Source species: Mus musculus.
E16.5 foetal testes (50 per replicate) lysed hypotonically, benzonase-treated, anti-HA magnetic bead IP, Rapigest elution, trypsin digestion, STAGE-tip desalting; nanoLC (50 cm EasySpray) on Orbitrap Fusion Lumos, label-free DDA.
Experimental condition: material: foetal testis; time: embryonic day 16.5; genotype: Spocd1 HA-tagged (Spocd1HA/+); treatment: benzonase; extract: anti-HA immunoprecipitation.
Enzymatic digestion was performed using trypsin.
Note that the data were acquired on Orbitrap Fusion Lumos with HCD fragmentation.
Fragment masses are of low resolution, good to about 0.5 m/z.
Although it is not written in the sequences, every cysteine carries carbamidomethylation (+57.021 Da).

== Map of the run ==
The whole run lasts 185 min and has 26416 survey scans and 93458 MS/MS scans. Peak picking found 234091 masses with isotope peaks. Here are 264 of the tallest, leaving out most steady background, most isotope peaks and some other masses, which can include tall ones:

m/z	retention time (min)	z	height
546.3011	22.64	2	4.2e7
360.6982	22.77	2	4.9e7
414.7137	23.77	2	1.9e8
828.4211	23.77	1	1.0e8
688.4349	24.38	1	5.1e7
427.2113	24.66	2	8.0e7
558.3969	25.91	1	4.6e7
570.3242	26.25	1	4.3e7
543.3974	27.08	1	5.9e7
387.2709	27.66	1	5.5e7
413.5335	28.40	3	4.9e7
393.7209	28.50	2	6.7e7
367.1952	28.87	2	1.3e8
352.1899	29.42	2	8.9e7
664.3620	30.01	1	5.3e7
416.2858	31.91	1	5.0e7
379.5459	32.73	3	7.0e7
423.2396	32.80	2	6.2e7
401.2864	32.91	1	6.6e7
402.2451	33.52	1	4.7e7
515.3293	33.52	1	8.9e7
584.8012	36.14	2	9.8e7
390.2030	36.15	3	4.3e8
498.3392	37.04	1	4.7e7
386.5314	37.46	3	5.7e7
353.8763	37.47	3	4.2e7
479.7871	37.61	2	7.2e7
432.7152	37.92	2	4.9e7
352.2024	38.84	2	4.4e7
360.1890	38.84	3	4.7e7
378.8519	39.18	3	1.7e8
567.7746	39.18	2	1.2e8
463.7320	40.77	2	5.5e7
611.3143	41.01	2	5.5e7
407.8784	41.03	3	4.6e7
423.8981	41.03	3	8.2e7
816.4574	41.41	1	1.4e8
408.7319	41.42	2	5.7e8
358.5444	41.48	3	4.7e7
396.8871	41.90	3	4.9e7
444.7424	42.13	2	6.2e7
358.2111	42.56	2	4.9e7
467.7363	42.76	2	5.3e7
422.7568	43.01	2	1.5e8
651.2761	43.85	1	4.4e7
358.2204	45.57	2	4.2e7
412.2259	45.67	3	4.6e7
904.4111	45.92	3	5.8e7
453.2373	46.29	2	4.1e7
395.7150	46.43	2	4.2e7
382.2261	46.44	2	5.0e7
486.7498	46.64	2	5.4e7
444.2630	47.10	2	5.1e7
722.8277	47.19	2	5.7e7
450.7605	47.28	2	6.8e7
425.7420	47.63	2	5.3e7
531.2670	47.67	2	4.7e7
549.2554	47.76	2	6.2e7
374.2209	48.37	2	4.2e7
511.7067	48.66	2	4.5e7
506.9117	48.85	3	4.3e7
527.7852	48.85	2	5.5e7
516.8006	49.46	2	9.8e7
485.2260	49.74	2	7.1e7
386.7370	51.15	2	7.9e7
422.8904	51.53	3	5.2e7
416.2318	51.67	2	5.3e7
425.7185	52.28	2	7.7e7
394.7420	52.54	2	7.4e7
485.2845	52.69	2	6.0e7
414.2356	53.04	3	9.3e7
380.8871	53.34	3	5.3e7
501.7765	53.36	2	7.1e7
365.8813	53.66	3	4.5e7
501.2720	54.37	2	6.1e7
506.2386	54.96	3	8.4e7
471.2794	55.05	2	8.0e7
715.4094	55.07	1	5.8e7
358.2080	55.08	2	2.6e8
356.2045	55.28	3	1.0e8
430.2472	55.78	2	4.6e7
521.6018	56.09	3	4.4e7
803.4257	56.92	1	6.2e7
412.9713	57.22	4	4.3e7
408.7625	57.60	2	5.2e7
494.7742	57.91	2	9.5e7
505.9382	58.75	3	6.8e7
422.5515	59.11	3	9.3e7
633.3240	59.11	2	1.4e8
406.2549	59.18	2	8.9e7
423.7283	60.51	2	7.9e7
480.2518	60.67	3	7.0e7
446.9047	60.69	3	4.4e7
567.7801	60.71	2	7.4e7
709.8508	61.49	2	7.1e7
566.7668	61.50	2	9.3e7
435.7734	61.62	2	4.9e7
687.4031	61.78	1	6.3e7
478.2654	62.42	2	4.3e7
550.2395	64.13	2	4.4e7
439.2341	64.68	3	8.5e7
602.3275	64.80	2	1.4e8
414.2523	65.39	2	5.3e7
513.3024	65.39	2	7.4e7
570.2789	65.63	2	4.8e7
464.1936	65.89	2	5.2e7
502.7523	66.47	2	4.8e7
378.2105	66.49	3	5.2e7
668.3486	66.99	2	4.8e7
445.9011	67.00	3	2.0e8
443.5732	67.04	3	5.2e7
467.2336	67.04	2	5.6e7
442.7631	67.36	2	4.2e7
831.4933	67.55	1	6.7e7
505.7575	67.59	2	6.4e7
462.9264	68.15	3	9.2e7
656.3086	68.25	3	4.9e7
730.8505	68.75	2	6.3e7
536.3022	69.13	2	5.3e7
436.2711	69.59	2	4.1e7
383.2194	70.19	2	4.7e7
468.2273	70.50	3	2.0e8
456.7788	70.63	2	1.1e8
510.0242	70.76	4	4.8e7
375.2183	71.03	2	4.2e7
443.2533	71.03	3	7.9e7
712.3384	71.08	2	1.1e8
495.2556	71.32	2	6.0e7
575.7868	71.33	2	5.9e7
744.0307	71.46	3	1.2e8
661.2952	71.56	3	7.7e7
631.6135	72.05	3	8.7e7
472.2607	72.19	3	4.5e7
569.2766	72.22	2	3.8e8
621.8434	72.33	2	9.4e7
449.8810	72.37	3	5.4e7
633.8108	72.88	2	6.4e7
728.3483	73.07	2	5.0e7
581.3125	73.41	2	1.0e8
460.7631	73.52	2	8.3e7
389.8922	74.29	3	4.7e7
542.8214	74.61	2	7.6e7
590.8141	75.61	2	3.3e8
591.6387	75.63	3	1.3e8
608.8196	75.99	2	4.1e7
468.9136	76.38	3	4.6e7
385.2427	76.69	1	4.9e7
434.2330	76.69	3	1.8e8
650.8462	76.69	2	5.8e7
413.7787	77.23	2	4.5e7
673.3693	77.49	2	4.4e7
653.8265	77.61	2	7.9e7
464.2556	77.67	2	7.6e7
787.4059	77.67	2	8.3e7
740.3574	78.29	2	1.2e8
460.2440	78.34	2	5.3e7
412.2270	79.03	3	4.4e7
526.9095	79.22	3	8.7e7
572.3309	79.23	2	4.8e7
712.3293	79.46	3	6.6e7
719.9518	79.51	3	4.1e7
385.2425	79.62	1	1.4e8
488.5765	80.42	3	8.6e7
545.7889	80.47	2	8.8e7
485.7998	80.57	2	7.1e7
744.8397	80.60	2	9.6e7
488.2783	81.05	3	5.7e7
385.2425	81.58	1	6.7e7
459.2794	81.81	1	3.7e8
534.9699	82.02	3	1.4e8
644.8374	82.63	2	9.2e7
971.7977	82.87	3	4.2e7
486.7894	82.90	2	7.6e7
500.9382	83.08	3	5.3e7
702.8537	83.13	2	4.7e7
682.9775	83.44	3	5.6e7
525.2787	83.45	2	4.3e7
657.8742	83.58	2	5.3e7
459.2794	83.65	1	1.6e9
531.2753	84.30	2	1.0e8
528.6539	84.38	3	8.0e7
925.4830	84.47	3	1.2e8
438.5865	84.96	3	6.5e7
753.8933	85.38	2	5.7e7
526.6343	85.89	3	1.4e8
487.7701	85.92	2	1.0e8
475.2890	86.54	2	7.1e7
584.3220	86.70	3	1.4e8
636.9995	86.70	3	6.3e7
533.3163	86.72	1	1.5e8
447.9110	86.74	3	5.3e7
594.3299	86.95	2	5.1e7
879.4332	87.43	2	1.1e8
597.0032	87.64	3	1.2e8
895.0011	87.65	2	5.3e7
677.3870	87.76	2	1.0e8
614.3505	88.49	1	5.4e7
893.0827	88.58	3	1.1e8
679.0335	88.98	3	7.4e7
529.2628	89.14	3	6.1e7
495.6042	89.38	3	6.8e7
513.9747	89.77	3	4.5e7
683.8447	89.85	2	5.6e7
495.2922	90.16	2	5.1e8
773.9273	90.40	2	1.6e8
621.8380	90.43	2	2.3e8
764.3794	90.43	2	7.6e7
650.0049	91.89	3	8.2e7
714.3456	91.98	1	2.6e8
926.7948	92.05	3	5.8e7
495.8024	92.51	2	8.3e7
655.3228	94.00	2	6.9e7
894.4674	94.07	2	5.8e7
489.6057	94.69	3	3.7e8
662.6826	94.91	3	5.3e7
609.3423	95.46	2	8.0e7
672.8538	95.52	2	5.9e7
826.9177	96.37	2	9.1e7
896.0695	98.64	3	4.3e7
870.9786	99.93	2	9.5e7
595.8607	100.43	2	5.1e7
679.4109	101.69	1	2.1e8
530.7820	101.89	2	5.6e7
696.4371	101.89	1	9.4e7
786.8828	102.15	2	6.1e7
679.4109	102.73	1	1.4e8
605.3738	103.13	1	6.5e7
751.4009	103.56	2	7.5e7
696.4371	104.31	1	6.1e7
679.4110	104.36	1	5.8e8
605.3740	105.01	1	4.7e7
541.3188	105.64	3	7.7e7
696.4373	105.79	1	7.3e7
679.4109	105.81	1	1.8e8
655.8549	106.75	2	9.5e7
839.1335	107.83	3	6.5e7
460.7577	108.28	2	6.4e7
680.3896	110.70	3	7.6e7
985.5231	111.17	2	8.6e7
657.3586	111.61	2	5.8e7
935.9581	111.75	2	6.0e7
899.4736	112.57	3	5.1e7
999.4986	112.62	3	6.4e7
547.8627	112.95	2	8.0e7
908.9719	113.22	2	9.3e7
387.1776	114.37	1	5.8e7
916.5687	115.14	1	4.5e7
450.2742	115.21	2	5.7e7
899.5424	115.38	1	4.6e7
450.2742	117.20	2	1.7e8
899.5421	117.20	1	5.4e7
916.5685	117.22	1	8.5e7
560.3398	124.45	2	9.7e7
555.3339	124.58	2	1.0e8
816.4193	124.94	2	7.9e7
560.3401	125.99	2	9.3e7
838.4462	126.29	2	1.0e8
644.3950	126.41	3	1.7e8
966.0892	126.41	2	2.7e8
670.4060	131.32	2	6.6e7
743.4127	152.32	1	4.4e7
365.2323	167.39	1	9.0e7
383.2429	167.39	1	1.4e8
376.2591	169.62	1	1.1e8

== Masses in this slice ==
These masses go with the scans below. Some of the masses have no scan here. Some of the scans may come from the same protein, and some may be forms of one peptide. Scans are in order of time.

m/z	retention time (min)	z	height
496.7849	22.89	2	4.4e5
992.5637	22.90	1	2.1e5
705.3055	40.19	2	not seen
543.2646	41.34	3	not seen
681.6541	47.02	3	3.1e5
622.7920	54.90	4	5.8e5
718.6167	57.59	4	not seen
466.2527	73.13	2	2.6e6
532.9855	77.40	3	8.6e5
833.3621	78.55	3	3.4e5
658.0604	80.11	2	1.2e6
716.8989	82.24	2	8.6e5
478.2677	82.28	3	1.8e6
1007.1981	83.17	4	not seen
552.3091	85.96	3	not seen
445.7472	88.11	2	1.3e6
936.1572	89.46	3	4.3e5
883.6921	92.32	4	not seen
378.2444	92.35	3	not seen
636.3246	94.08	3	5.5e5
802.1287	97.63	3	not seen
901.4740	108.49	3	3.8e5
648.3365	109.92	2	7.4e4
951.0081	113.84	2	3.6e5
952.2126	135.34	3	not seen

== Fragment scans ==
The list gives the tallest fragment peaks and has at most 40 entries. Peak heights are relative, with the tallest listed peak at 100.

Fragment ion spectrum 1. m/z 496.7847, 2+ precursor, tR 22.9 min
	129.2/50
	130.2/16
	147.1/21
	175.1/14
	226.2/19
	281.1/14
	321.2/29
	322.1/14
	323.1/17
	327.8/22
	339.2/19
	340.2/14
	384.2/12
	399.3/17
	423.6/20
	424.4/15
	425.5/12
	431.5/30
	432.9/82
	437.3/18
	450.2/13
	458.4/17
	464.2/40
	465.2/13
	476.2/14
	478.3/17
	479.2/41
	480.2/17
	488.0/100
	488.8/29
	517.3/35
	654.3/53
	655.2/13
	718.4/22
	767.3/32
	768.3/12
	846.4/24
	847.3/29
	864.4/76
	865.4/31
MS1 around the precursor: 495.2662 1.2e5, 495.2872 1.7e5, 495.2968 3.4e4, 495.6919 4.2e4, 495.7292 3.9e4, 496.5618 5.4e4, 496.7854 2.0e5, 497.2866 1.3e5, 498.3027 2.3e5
Ions assigned:
y_1 +K: 147.1
y_5: 517.3
y_6 +H: 654.3
y_6++: 327.8
y_7 +L: 767.3
y_7++: 384.2
y_8 +P: 864.4
y_8++: 432.9
b_2 +KP: 226.2
b_3 +L: 339.2
b_4 +H: 476.2
b_7 +GGQ: 718.4
b_8 +Q: 846.4
y_1-H2O: 129.2
b_3-H2O: 321.2
prec-H2O++: 488.0
y_6 M+1: 655.2
y_7 M+1: 768.3
y_8 M+1: 865.4
Proposed peptide: KPLHGGQQK
Confidence in the match: 99%
Close rivals: none
From: Interleukin enhancer-binding factor 3 (Ilf3, Q9Z1X4)

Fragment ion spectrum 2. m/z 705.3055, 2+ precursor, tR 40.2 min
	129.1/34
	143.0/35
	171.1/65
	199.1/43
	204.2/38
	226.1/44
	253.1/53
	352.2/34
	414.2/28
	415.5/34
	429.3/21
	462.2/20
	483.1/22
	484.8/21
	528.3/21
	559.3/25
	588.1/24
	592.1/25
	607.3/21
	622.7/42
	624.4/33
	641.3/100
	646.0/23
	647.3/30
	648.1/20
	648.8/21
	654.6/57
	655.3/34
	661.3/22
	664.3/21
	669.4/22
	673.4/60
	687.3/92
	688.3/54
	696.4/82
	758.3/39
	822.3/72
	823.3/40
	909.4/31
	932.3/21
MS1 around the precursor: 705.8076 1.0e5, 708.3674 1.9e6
Ions assigned:
y_2 +GK: 204.2
y_7: 822.3
y_8 +S: 909.4
b_2 +TP: 199.1
b_4 +QS: 414.2
b_6 +SS: 588.1
y_1-H2O: 129.1
y_4-NH3: 462.2
y_12-H2O++: 646.0
b_5-H2O: 483.1
a_2: 171.1
prec-H2O++: 696.4
y_7 M+1: 823.3
Proposed peptide: TPQSSSPMDQM[Oxidation]GK
Confidence in the match: 80%
Close rivals: TPQSSSPM[Oxidation]DQMGK 20%
From: AT-rich interactive domain-containing protein 1A (Arid1a, A2BH40)

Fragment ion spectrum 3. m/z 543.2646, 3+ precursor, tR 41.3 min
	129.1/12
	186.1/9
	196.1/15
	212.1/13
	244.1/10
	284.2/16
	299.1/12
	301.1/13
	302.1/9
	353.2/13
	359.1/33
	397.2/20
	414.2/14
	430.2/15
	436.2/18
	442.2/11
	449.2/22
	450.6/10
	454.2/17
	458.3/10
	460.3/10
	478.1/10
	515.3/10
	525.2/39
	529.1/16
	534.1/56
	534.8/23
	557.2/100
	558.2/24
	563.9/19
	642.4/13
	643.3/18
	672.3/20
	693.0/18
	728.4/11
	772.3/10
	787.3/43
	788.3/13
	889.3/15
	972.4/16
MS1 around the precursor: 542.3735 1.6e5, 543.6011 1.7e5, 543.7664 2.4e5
Ions assigned:
y_7: 772.3
y_9++ +EQ: 515.3
b_2 +EN: 244.1
y_1-H2O: 129.1
y_10++ or b_10++: 563.9
Proposed peptide: ENPCPEQGDVIQIK picked at isotope +1
Confidence in the match: 85%
Close rivals: other 15%
From: Negative elongation factor A (Nelfa, Q8BG30)

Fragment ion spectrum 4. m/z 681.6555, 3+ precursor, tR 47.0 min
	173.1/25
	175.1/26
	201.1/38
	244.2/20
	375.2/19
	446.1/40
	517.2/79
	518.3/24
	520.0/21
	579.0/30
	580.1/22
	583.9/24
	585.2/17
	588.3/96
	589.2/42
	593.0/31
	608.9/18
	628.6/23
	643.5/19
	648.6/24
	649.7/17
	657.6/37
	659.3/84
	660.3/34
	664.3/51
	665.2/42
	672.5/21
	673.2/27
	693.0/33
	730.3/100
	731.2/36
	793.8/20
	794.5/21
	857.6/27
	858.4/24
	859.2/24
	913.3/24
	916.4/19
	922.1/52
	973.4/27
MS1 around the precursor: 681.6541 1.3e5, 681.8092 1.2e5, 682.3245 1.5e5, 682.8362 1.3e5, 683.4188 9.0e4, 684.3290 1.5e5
Ions assigned:
y_1 +R: 175.1
y_3 +AE: 375.2
y_4 +A: 446.1
y_5 +A: 517.2
y_6 +A: 588.3
y_7 +A: 659.3
y_8 +A: 730.3
y_10 +GE: 916.4
y_11 +G: 973.4
y_16++: 793.8
y_18++ +QQ: 922.1
b_2 +AE: 201.1
b_11++: 593.0
b_12++ +E: 657.6
b_13++ +A: 693.0
b_11-H2O++: 583.9
a_2: 173.1
y_5 M+1: 518.3
y_6 M+1: 589.2
y_7 M+1: 660.3
y_8 M+1: 731.2
Proposed peptide: AEQQQREEAGGEAAAAAAER
Confidence in the match: 99%
Close rivals: none
From: AT-rich interactive domain-containing protein 1A (Arid1a, A2BH40)

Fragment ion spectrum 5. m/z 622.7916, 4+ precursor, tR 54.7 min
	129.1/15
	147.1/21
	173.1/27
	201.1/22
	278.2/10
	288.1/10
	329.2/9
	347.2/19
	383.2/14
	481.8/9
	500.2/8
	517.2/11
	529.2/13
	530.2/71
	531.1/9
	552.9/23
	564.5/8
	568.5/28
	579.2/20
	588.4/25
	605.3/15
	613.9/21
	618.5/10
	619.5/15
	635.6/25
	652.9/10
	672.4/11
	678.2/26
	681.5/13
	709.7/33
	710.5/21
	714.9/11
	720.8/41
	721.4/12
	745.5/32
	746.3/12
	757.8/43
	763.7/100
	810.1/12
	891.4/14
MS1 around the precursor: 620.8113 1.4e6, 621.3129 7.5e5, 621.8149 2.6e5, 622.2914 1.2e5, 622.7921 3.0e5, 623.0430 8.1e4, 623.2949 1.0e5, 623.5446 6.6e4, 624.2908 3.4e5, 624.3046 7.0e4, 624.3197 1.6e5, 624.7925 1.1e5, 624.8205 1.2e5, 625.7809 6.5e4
Ions assigned:
y_1 +K: 147.1
y_2 +M: 278.2
y_8: 891.4
y_9++ +A: 481.8
y_10++ +A: 517.2
y_11++ +A: 552.9
y_12++ +A: 588.4
y_13++ +E: 652.9
y_14++ +G: 681.5
y_15++ +G: 709.7
y_16++ +A: 745.5
y_17++ +E: 810.1
y_19+++ +RE: 635.6
y_20+++ +Q: 678.2
y_21+++ +Q: 720.8
b_2 +AE: 201.1
b_3 +Q: 329.2
b_8++: 500.2
b_10++ +AG: 564.5
y_1-H2O: 129.1
a_2: 173.1
y_22+++ or b_15++: 763.7
prec-H2O++++: 618.5
Proposed peptide: AEQQQREEAGGEAAAAAAERGEMK
Confidence in the match: 99%
Close rivals: none
From: AT-rich interactive domain-containing protein 1A (Arid1a, A2BH40)

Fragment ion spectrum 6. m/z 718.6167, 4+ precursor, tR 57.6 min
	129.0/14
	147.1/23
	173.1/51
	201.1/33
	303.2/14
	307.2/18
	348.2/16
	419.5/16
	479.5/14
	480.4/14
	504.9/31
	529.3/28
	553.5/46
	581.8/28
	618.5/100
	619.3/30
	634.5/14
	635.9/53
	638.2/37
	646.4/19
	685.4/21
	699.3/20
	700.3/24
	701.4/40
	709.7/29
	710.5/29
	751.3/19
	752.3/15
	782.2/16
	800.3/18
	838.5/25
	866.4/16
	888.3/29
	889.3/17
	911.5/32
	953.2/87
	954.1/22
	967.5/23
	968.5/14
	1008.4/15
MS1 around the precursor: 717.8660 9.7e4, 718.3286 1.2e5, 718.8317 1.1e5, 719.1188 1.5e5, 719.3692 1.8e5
Ions assigned:
y_2 +KR: 303.2
y_4 +PE: 529.3
y_6 +GL: 699.3
y_8 +PD: 911.5
y_9 +P: 1008.4
y_9++: 504.9
y_10++ +P: 553.5
y_11++ +G: 581.8
y_12++ +E: 646.4
y_18++: 953.2
y_18+++: 635.9
b_4: 480.4
b_8: 866.4
b_9 +T: 967.5
y_13-H2O++: 701.4
a_8: 838.5
b_9 M+1: 968.5
Proposed peptide: KHLTTVEGTPGTTEQEGPPPDGLPEKR
Confidence in the match: 90%
Close rivals: none
From: AT-rich interactive domain-containing protein 1A (Arid1a, A2BH40)

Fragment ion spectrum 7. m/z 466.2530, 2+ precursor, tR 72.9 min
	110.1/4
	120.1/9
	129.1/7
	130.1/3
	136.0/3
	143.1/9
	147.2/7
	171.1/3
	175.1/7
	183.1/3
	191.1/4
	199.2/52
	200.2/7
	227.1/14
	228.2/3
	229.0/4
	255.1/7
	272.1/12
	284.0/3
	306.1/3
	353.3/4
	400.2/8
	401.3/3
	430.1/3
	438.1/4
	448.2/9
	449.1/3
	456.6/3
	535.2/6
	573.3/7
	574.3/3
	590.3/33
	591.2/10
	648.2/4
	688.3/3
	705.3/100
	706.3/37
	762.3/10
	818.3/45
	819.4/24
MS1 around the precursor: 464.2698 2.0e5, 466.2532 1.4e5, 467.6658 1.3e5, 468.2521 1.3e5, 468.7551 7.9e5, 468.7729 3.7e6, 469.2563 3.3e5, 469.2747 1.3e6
Ions assigned: nothing assigned
Proposed peptide: unassigned

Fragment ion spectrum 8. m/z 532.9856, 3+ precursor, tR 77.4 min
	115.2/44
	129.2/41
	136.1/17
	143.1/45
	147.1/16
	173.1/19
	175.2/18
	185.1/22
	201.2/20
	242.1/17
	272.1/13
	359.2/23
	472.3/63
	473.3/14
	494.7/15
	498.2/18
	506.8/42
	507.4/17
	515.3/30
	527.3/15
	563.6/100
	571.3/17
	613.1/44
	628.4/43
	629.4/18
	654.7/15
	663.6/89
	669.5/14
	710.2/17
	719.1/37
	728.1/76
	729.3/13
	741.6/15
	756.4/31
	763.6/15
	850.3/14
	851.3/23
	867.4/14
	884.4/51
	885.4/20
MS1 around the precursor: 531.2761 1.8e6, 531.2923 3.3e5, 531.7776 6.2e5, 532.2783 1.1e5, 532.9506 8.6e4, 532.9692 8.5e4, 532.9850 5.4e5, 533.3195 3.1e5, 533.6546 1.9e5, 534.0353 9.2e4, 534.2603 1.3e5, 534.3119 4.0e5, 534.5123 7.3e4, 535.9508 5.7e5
Ions assigned:
y_1 +R: 175.2
y_3 +AL: 359.2
y_4 +L: 472.3
y_5 +V: 571.3
y_6 +G: 628.4
y_7 +Q: 756.4
y_8 +Q: 884.4
y_9++ +K: 506.8
y_11++ +VL: 613.1
y_12++ +T: 663.6
y_13++ +E: 728.1
y_14++ +A: 763.6
b_2 +AA: 143.1
b_3 +E: 272.1
a_2: 115.2
y_10++ or b_11++: 563.6
prec-H2O+++: 527.3
y_4 M+1: 473.3
y_6 M+1: 629.4
y_8 M+1: 885.4
Proposed peptide: AAETVLKQQGVLALR
Confidence in the match: 99%
Close rivals: none
From: Methionine--tRNA ligase, cytoplasmic (Mars1, Q68FL6)

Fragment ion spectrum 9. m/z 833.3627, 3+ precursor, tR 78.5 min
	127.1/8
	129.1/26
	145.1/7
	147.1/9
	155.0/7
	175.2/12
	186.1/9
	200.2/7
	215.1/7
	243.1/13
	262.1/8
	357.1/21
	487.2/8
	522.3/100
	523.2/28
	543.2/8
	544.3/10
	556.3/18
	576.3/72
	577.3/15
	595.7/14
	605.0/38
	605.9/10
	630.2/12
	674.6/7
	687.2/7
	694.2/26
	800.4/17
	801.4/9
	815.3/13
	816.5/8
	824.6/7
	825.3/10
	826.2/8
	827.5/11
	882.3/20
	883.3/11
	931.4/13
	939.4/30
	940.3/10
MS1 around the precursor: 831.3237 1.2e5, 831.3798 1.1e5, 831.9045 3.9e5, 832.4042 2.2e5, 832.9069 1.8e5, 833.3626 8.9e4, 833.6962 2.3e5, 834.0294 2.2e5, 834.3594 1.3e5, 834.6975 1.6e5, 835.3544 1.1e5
Ions assigned:
y_1 +R: 175.2
y_2 +S: 262.1
y_4 +PY: 522.3
y_6 +GD: 694.2
y_7 +M: 825.3
y_8 +G: 882.3
y_9 +G: 939.4
y_11++ +PN[Deamidated]: 576.3
y_12++ +G: 605.0
b_2 +KA: 200.2
b_6: 556.3
b_8 +PF: 800.4
b_14++: 674.6
y_12-H2O++: 595.7
b_9 or b_20++: 931.4
prec-H2O+++: 827.5
y_4 M+1: 523.2
b_8 M+1: 801.4
y_8 M+1: 883.3
y_9 M+1: 940.3
Proposed peptide: KAPGSDPFMSSGQGPN[Deamidated]GGMGDPYSR
Confidence in the match: 40%
Close rivals: other 60%
From: AT-rich interactive domain-containing protein 1A (Arid1a, A2BH40), if the peptide is right

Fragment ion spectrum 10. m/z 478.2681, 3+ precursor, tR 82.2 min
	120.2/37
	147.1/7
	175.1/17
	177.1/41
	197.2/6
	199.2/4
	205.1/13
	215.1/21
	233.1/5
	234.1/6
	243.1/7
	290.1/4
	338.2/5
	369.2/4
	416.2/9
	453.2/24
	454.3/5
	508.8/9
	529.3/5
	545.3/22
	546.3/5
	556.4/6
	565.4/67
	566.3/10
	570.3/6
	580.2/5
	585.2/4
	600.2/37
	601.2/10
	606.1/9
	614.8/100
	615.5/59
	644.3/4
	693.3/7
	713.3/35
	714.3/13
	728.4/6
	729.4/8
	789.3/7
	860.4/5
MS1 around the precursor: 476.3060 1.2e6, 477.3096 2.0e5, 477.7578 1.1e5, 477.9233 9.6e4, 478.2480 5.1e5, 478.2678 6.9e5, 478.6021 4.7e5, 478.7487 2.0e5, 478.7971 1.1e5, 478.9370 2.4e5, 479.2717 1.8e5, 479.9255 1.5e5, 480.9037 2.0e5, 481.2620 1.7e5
Ions assigned:
y_1 +R: 175.1
y_3 +QL: 416.2
y_4 +E: 545.3
y_5 +V: 644.3
y_7 +DT: 860.4
y_8++ +R: 508.8
y_9++ +L: 565.4
y_10++ +V: 614.8
b_2 +GF: 205.1
b_7: 789.3
y_6-NH3: 728.4
a_2: 177.1
imm. F: 120.2
y_4 M+1: 546.3
Proposed peptide: GFVLRDTVEQLR
Confidence in the match: 99%
Close rivals: none
From: Methionine--tRNA ligase, cytoplasmic (Mars1, Q68FL6)

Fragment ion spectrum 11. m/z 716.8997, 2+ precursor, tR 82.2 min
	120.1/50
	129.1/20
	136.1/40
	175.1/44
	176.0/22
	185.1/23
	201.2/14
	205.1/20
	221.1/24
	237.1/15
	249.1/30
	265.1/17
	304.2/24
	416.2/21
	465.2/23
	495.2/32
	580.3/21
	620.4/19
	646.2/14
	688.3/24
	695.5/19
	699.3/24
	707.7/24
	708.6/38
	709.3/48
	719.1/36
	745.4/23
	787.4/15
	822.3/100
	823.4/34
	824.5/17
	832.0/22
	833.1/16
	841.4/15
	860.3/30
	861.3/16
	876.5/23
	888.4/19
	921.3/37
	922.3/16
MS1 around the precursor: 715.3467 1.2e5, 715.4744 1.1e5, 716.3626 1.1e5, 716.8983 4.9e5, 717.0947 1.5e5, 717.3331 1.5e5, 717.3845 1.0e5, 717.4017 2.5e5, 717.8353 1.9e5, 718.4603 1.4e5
Same neutral mass as scan 10, at another charge and at about the same time. Recurring here: scan 10's b_2, y_1, y_3 and y_7.
Ions assigned:
y_1 +R: 175.1
y_3 +QL: 416.2
y_6 +TVE: 745.4
y_7 +D: 860.3
b_2 +GF: 205.1
b_3 +V: 304.2
b_6 +LRD: 688.3
b_8 +TV: 888.4
prec-H2O++: 707.7
imm. F: 120.1
y_7 M+1: 861.3
Proposed peptide: GFVLRDTVEQLR
Confidence in the match: 99%
Close rivals: none
From: Methionine--tRNA ligase, cytoplasmic (Mars1, Q68FL6)

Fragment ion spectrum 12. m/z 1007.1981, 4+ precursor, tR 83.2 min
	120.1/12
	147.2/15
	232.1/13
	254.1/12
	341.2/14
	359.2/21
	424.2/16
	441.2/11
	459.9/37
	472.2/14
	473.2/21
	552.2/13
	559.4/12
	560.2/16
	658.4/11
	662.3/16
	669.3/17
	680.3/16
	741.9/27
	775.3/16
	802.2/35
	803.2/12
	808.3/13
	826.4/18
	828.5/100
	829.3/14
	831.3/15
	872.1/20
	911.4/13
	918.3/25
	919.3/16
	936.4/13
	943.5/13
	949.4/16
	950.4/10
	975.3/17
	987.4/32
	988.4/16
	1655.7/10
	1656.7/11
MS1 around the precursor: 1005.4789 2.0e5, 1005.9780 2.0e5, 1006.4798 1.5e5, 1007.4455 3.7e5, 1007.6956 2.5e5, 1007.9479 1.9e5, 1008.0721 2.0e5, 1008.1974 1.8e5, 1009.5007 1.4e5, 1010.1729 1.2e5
Ions assigned:
y_1 +K: 147.2
y_3 +NY: 424.2
y_4 +Q: 552.2
y_5 +Q: 680.3
y_5++: 341.2
y_6 +Q: 808.3
y_7 +Q: 936.4
b_5: 560.2
b_7 +NQ: 802.2
b_8 +F: 949.4
y_5-H2O or b_12++: 662.3
imm. F: 120.1
b_7 M+1: 803.2
b_8 M+1: 950.4
Proposed peptide: HDSYGNQFSTQGTPSSSPFPSQQTTMYQQQQQNYK
Confidence in the match: 90%
Close rivals: none
From: AT-rich interactive domain-containing protein 1A (Arid1a, A2BH40)

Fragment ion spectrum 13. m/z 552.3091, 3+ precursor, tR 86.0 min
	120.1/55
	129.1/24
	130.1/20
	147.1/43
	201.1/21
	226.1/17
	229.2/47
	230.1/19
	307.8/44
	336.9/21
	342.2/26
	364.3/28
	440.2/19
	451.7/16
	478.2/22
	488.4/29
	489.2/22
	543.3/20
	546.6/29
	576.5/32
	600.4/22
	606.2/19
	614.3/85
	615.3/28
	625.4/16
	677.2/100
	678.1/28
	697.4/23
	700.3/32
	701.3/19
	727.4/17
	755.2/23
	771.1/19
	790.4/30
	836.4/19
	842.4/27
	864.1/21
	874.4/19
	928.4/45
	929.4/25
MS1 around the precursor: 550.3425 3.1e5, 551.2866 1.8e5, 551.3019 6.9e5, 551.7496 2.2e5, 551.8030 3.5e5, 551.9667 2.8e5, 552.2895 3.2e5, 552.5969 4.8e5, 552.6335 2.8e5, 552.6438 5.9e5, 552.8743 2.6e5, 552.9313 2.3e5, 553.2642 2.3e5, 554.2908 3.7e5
Ions assigned:
y_1 +K: 147.1
y_5: 614.3
y_5++: 307.8
y_6 +L: 727.4
y_6++: 364.3
y_7 +D: 842.4
y_8++ +L: 478.2
y_11++ +HLF: 677.2
y_11+++: 451.7
b_4: 440.2
b_6 +LF: 700.3
b_8 +LD: 928.4
b_13++: 755.2
y_1-H2O: 129.1
prec-H2O+++: 546.6
imm. F: 120.1
y_5 M+1: 615.3
b_6 M+1: 701.3
b_8 M+1: 929.4
Proposed peptide: SSQHLFLDLPKLEK
Confidence in the match: 99%
Close rivals: none
From: Methionine--tRNA ligase, cytoplasmic (Mars1, Q68FL6)

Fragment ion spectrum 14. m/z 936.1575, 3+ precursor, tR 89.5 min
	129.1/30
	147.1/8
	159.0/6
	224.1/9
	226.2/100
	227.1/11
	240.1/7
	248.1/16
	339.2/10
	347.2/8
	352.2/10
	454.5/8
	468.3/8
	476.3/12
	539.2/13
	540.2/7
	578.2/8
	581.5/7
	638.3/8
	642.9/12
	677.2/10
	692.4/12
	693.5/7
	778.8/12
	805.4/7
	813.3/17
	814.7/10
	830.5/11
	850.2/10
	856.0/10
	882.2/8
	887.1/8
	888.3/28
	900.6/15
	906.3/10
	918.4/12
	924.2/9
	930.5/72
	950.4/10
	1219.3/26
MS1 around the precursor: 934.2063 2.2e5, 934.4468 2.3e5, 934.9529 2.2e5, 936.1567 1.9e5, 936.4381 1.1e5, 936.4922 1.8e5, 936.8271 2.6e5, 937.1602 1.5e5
Ions assigned:
y_1 +K: 147.1
y_2 +T: 248.1
y_3 +V: 347.2
y_4 +E: 476.3
y_6 +TD: 692.4
y_7 +L: 805.4
y_8 +T: 906.3
y_11++ +HIQ: 642.9
y_14++ +GSQ: 778.8
y_15++ +A: 814.7
y_16++ +A: 850.2
y_17++ +T: 900.6
y_18++ +V: 950.4
y_24++: 1219.3
y_24+++: 813.3
y_25+++ +K: 856.0
b_18++: 830.5
b_19++ +I: 887.1
y_1-H2O: 129.1
b_3-H2O: 224.1
b_4-H2O: 352.2
y_26+++ or y_8-H2O: 888.3
prec-H2O+++: 930.5
y_6 M+1: 693.5
Proposed peptide: GSPKPAAVEAVTAAGSQHIQTLTDEVTK
Confidence in the match: 99%
Close rivals: none
From: Methionine--tRNA ligase, cytoplasmic (Mars1, Q68FL6)

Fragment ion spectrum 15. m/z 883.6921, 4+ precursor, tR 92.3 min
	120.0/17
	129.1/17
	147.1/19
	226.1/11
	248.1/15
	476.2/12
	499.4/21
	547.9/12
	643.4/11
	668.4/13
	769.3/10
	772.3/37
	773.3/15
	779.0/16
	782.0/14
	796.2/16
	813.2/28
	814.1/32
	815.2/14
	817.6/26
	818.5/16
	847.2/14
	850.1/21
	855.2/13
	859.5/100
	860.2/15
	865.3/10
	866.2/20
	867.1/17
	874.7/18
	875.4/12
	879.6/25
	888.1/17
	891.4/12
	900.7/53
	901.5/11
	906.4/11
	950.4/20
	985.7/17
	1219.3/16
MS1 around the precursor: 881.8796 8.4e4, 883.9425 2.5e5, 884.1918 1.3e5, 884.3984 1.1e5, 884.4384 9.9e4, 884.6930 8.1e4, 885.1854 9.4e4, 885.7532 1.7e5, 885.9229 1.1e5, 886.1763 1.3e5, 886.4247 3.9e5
Compared with scan 14, this peptide measures about 725.29 Da heavier. Recurring here: scan 14's y_1, y_2, y_4, y_8, y_14++, y_17++, y_24++ and y_24+++.
Ions assigned:
y_1 +K: 147.1
y_2 +T: 248.1
y_4 +EV: 476.2
y_8: 906.4
y_14++: 779.0
y_17++ +TAA: 900.7
y_19++ +AV: 985.7
y_24++: 1219.3
y_24+++: 813.2
b_16++: 782.0
b_17++ +A: 817.6
y_1-H2O: 129.1
y_17-H2O++: 891.4
b_9-H3PO4: 772.3
b_11-H3PO4++: 499.4
b_12-H3PO4++: 547.9
y_16++ or y_25-H2O+++: 850.1
b_10-NH3 or y_18++: 950.4
prec-H3PO4++++: 859.5
imm. F: 120.0
b_9-H3PO4 M+1: 773.3
Proposed peptide: FGGGQAKGS[Phospho]PKPAAVEAVTAAGSQHIQTLTDEVTK
Confidence in the match: 75%
Close rivals: other 25%
From: Methionine--tRNA ligase, cytoplasmic (Mars1, Q68FL6), if the peptide is right

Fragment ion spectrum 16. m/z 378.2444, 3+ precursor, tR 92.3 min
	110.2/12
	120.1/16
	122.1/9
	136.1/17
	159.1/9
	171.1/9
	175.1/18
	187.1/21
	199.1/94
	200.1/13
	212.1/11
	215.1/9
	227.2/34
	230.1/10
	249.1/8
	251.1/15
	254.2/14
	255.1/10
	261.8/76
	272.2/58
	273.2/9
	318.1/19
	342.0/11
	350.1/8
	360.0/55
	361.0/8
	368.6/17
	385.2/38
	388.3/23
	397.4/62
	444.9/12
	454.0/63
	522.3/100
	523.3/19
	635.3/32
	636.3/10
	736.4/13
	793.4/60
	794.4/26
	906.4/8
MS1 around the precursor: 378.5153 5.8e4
Ions assigned:
y_1 +R: 175.1
y_2 +P: 272.2
y_3 +L: 385.2
y_4 +H: 522.3
y_4++: 261.8
y_5 +L: 635.3
y_5++: 318.1
y_6 +T: 736.4
y_6++: 368.6
y_7 +G: 793.4
y_7++: 397.4
y_8++ +L: 454.0
b_2 +LL: 227.2
y_2-H2O: 254.2
y_7-H2O++: 388.3
y_8-H2O++: 444.9
a_2: 199.1
imm. H: 110.2
y_4 M+1: 523.3
y_5 M+1: 636.3
y_7 M+1: 794.4
Proposed peptide: LLLGTLHLPR
Confidence in the match: 99%
Close rivals: none
From: Negative elongation factor A (Nelfa, Q8BG30)

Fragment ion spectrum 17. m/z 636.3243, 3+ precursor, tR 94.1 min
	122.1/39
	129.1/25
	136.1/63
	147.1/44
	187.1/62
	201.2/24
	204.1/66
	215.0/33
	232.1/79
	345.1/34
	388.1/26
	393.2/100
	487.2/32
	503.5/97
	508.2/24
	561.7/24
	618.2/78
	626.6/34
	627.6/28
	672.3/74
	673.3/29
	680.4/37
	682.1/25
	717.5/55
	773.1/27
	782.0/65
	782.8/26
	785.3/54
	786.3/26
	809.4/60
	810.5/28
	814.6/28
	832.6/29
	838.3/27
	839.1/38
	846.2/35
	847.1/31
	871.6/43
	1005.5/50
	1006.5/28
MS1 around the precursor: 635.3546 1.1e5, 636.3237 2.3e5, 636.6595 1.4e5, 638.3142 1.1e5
Ions assigned:
y_1 +K: 147.1
y_5: 680.4
y_6 +E: 809.4
y_8 +PV: 1005.5
y_8++: 503.5
y_11++ +ELD: 682.1
y_12++ +A: 717.5
y_13++ +E: 782.0
y_14++ +I: 838.3
b_2 +CA: 232.1
b_3 +I: 345.1
y_1-H2O: 129.1
y_13-H2O++: 773.1
a_2: 204.1
imm. Y: 136.1
y_6 M+1: 810.5
y_8 M+1: 1006.5
Proposed peptide: CAIEAELDPVEYTLRK
Confidence in the match: 99%
Close rivals: none
From: Ribonuclease P protein subunit p20 (Pop7, Q9DCH2)

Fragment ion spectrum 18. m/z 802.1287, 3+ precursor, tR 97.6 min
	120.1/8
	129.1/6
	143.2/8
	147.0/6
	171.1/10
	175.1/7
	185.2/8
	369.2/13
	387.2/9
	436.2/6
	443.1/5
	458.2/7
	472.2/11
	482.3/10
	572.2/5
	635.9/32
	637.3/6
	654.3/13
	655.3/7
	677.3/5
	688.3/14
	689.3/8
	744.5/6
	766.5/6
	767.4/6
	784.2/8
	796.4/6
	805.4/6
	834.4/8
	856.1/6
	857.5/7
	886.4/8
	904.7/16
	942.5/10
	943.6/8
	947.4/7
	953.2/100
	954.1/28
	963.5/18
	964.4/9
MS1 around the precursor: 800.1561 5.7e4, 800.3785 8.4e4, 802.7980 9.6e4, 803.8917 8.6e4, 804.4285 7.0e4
Ions assigned:
y_1 +R: 175.1
y_4 +PGE: 458.2
y_6 +PV: 654.3
y_9 +PVL: 963.5
y_15++: 856.1
y_16++ +P: 904.7
y_17++ +P: 953.2
y_17+++: 635.9
b_2 +GL: 171.1
b_4 +ES: 387.2
y_6-NH3: 637.3
b_4-H2O: 369.2
a_5: 472.2
y_9++ or b_5-H2O: 482.3
y_6 M+1: 655.3
y_9 M+1: 964.4
Proposed peptide: GLESLPPLKLQQHPVLPVPGER
Confidence in the match: 90%
Close rivals: none
From: Methionine--tRNA ligase, cytoplasmic (Mars1, Q68FL6)

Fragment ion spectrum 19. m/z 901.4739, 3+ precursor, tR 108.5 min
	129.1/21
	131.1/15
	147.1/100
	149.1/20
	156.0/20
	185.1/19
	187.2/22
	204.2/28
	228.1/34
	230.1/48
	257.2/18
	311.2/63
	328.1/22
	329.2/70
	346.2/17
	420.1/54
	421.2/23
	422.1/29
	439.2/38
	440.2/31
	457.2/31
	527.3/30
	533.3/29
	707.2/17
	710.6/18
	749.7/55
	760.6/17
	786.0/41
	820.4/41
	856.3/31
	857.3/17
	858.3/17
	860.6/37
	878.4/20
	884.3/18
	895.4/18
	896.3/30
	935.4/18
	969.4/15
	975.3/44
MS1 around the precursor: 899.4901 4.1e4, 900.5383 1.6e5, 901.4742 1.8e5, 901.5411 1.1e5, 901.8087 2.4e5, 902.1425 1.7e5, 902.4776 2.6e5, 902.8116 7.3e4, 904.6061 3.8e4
Ions assigned:
y_1 +K: 147.1
y_2 +G: 204.2
y_4 +SE: 420.1
y_5 +I: 533.3
y_8 +SSI: 820.4
y_9 +D: 935.4
y_14++: 760.6
y_16++ +SL: 860.6
y_18++ +ND: 975.3
y_21+++ +PSI: 749.7
b_3 +GGL: 228.1
b_4 +T: 329.2
b_5 +Q: 457.2
b_17++: 884.3
y_1-H2O: 129.1
b_4-H2O: 311.2
b_5-H2O: 439.2
prec-H2O+++: 895.4
Proposed peptide: GGLTQPSINDSLEITKLDSSIISEGK
Confidence in the match: 90%
Close rivals: none
From: Cell division cycle protein 27 homolog (Cdc27, A2A6Q5)

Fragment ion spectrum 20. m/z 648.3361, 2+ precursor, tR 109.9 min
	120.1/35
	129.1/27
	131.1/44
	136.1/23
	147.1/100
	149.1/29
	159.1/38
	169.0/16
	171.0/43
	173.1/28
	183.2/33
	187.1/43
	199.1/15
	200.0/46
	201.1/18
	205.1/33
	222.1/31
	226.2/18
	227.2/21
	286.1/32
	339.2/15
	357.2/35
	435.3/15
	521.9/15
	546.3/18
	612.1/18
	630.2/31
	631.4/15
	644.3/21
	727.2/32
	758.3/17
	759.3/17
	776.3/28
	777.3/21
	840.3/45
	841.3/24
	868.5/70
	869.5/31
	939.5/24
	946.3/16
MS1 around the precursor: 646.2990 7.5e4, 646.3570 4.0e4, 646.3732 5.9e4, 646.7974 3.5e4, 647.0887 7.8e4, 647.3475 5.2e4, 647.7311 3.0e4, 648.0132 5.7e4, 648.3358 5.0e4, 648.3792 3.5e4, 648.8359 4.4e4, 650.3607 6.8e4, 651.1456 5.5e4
Ions assigned:
y_5: 727.2
y_6 +L: 840.3
y_7 +V: 939.5
b_2 +SV: 187.1
b_3 +V: 286.1
b_4 +A: 357.2
y_9-H2O++: 546.3
b_2-H2O: 169.0
b_4-H2O: 339.2
a_2: 159.1
imm. F: 120.1
y_6 M+1: 841.3
Proposed peptide: SVVAVLEEFM[Oxidation]R
Confidence in the match: 99%
Close rivals: none
From: Protein Njmu-R1 (Q9CYI0)

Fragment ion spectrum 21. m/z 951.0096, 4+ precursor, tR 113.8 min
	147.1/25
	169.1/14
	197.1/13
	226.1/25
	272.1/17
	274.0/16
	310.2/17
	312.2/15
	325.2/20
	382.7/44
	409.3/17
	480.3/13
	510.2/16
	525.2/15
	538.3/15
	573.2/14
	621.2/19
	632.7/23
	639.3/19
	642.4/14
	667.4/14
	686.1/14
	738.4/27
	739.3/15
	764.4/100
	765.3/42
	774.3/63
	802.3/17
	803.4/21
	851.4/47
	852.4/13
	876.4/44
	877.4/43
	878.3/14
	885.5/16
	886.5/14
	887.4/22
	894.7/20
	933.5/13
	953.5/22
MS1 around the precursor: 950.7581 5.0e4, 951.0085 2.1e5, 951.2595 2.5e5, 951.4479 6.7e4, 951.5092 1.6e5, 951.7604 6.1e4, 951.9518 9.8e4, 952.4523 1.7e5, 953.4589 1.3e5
Ions assigned:
y_2 +PR: 272.1
y_6: 667.4
y_7 +P: 764.4
y_7++: 382.7
y_8 +S: 851.4
y_17++: 894.7
b_6: 639.3
b_7 +V: 738.4
b_3-H2O: 312.2
b_4-H2O: 409.3
b_6-H2O: 621.2
b_7 M+1: 739.3
y_7 M+1: 765.3
y_8 M+1: 852.4
Proposed peptide: EVTPVLVAQTQSSGPQTSTTPQVLSPTITSPPNALPR picked at isotope +1
Confidence in the match: 60%
Close rivals: other 40%
From: Cell division cycle protein 27 homolog (Cdc27, A2A6Q5), if the peptide is right

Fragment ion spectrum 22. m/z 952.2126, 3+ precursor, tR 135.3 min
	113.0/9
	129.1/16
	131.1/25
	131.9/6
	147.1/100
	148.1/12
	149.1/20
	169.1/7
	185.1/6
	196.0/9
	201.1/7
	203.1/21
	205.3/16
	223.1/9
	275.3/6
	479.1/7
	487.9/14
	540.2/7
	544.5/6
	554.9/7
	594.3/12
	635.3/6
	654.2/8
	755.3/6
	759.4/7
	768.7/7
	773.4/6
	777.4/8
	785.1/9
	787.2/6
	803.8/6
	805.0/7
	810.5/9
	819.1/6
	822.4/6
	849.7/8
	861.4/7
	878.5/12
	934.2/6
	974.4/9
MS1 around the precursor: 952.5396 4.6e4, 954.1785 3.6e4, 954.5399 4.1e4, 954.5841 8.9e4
Ions assigned: nothing assigned
Proposed peptide: unknown

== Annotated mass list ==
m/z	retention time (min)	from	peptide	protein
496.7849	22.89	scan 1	KPLHGGQQK	Ilf3
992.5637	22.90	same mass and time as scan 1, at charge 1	KPLHGGQQK	Ilf3
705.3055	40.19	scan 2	TPQSSSPMDQM[Oxidation]GK (site uncertain)	Arid1a
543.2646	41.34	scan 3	ENPCPEQGDVIQIK picked at isotope +1	Nelfa
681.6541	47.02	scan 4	AEQQQREEAGGEAAAAAAER	Arid1a
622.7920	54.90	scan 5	AEQQQREEAGGEAAAAAAERGEMK	Arid1a
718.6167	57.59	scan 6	KHLTTVEGTPGTTEQEGPPPDGLPEKR	Arid1a
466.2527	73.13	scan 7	no label	-
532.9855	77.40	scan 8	AAETVLKQQGVLALR	Mars1
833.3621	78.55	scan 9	KAPGSDPFMSSGQGPN[Deamidated]GGMGDPYSR (only a guess)	Arid1a, if the peptide is right
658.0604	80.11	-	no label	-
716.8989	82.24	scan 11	GFVLRDTVEQLR	Mars1
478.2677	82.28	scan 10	GFVLRDTVEQLR	Mars1
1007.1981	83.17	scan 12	HDSYGNQFSTQGTPSSSPFPSQQTTMYQQQQQNYK	Arid1a
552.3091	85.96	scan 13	SSQHLFLDLPKLEK	Mars1
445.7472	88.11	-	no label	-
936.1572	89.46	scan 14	GSPKPAAVEAVTAAGSQHIQTLTDEVTK	Mars1
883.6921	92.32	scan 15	FGGGQAKGS[Phospho]PKPAAVEAVTAAGSQHIQTLTDEVTK (uncertain)	Mars1, if the peptide is right
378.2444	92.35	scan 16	LLLGTLHLPR	Nelfa
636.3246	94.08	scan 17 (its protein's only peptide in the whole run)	CAIEAELDPVEYTLRK	Pop7 (rests on one peptide)
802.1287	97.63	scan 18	GLESLPPLKLQQHPVLPVPGER	Mars1
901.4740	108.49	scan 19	GGLTQPSINDSLEITKLDSSIISEGK	Cdc27
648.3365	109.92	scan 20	SVVAVLEEFM[Oxidation]R	Protein Njmu-R1 (Q9CYI0)
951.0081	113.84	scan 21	EVTPVLVAQTQSSGPQTSTTPQVLSPTITSPPNALPR picked at isotope +1 (uncertain)	Cdc27, if the peptide is right
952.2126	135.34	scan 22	no label	-

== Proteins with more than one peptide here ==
- Scans 2, 4, 5, 6 and 12: 5 peptides of AT-rich interactive domain-containing protein 1A (Arid1a, A2BH40). These scans cover residues 26-49, 379-391, 1337-1371 and 1878-1904 of its 2283 residues. Scan 9 may belong here too.
- Scans 3 and 16: 2 peptides of Negative elongation factor A (Nelfa, Q8BG30). These scans cover residues 56-65 and 470-483 of its 530 residues.
- Scans 8, 10, 11, 13, 14 and 18: 5 peptides of Methionine--tRNA ligase, cytoplasmic (Mars1, Q68FL6). These scans cover residues 185-199, 245-266, 379-390, 448-461 and 826-853 of its 902 residues. Scan 15 may belong here too.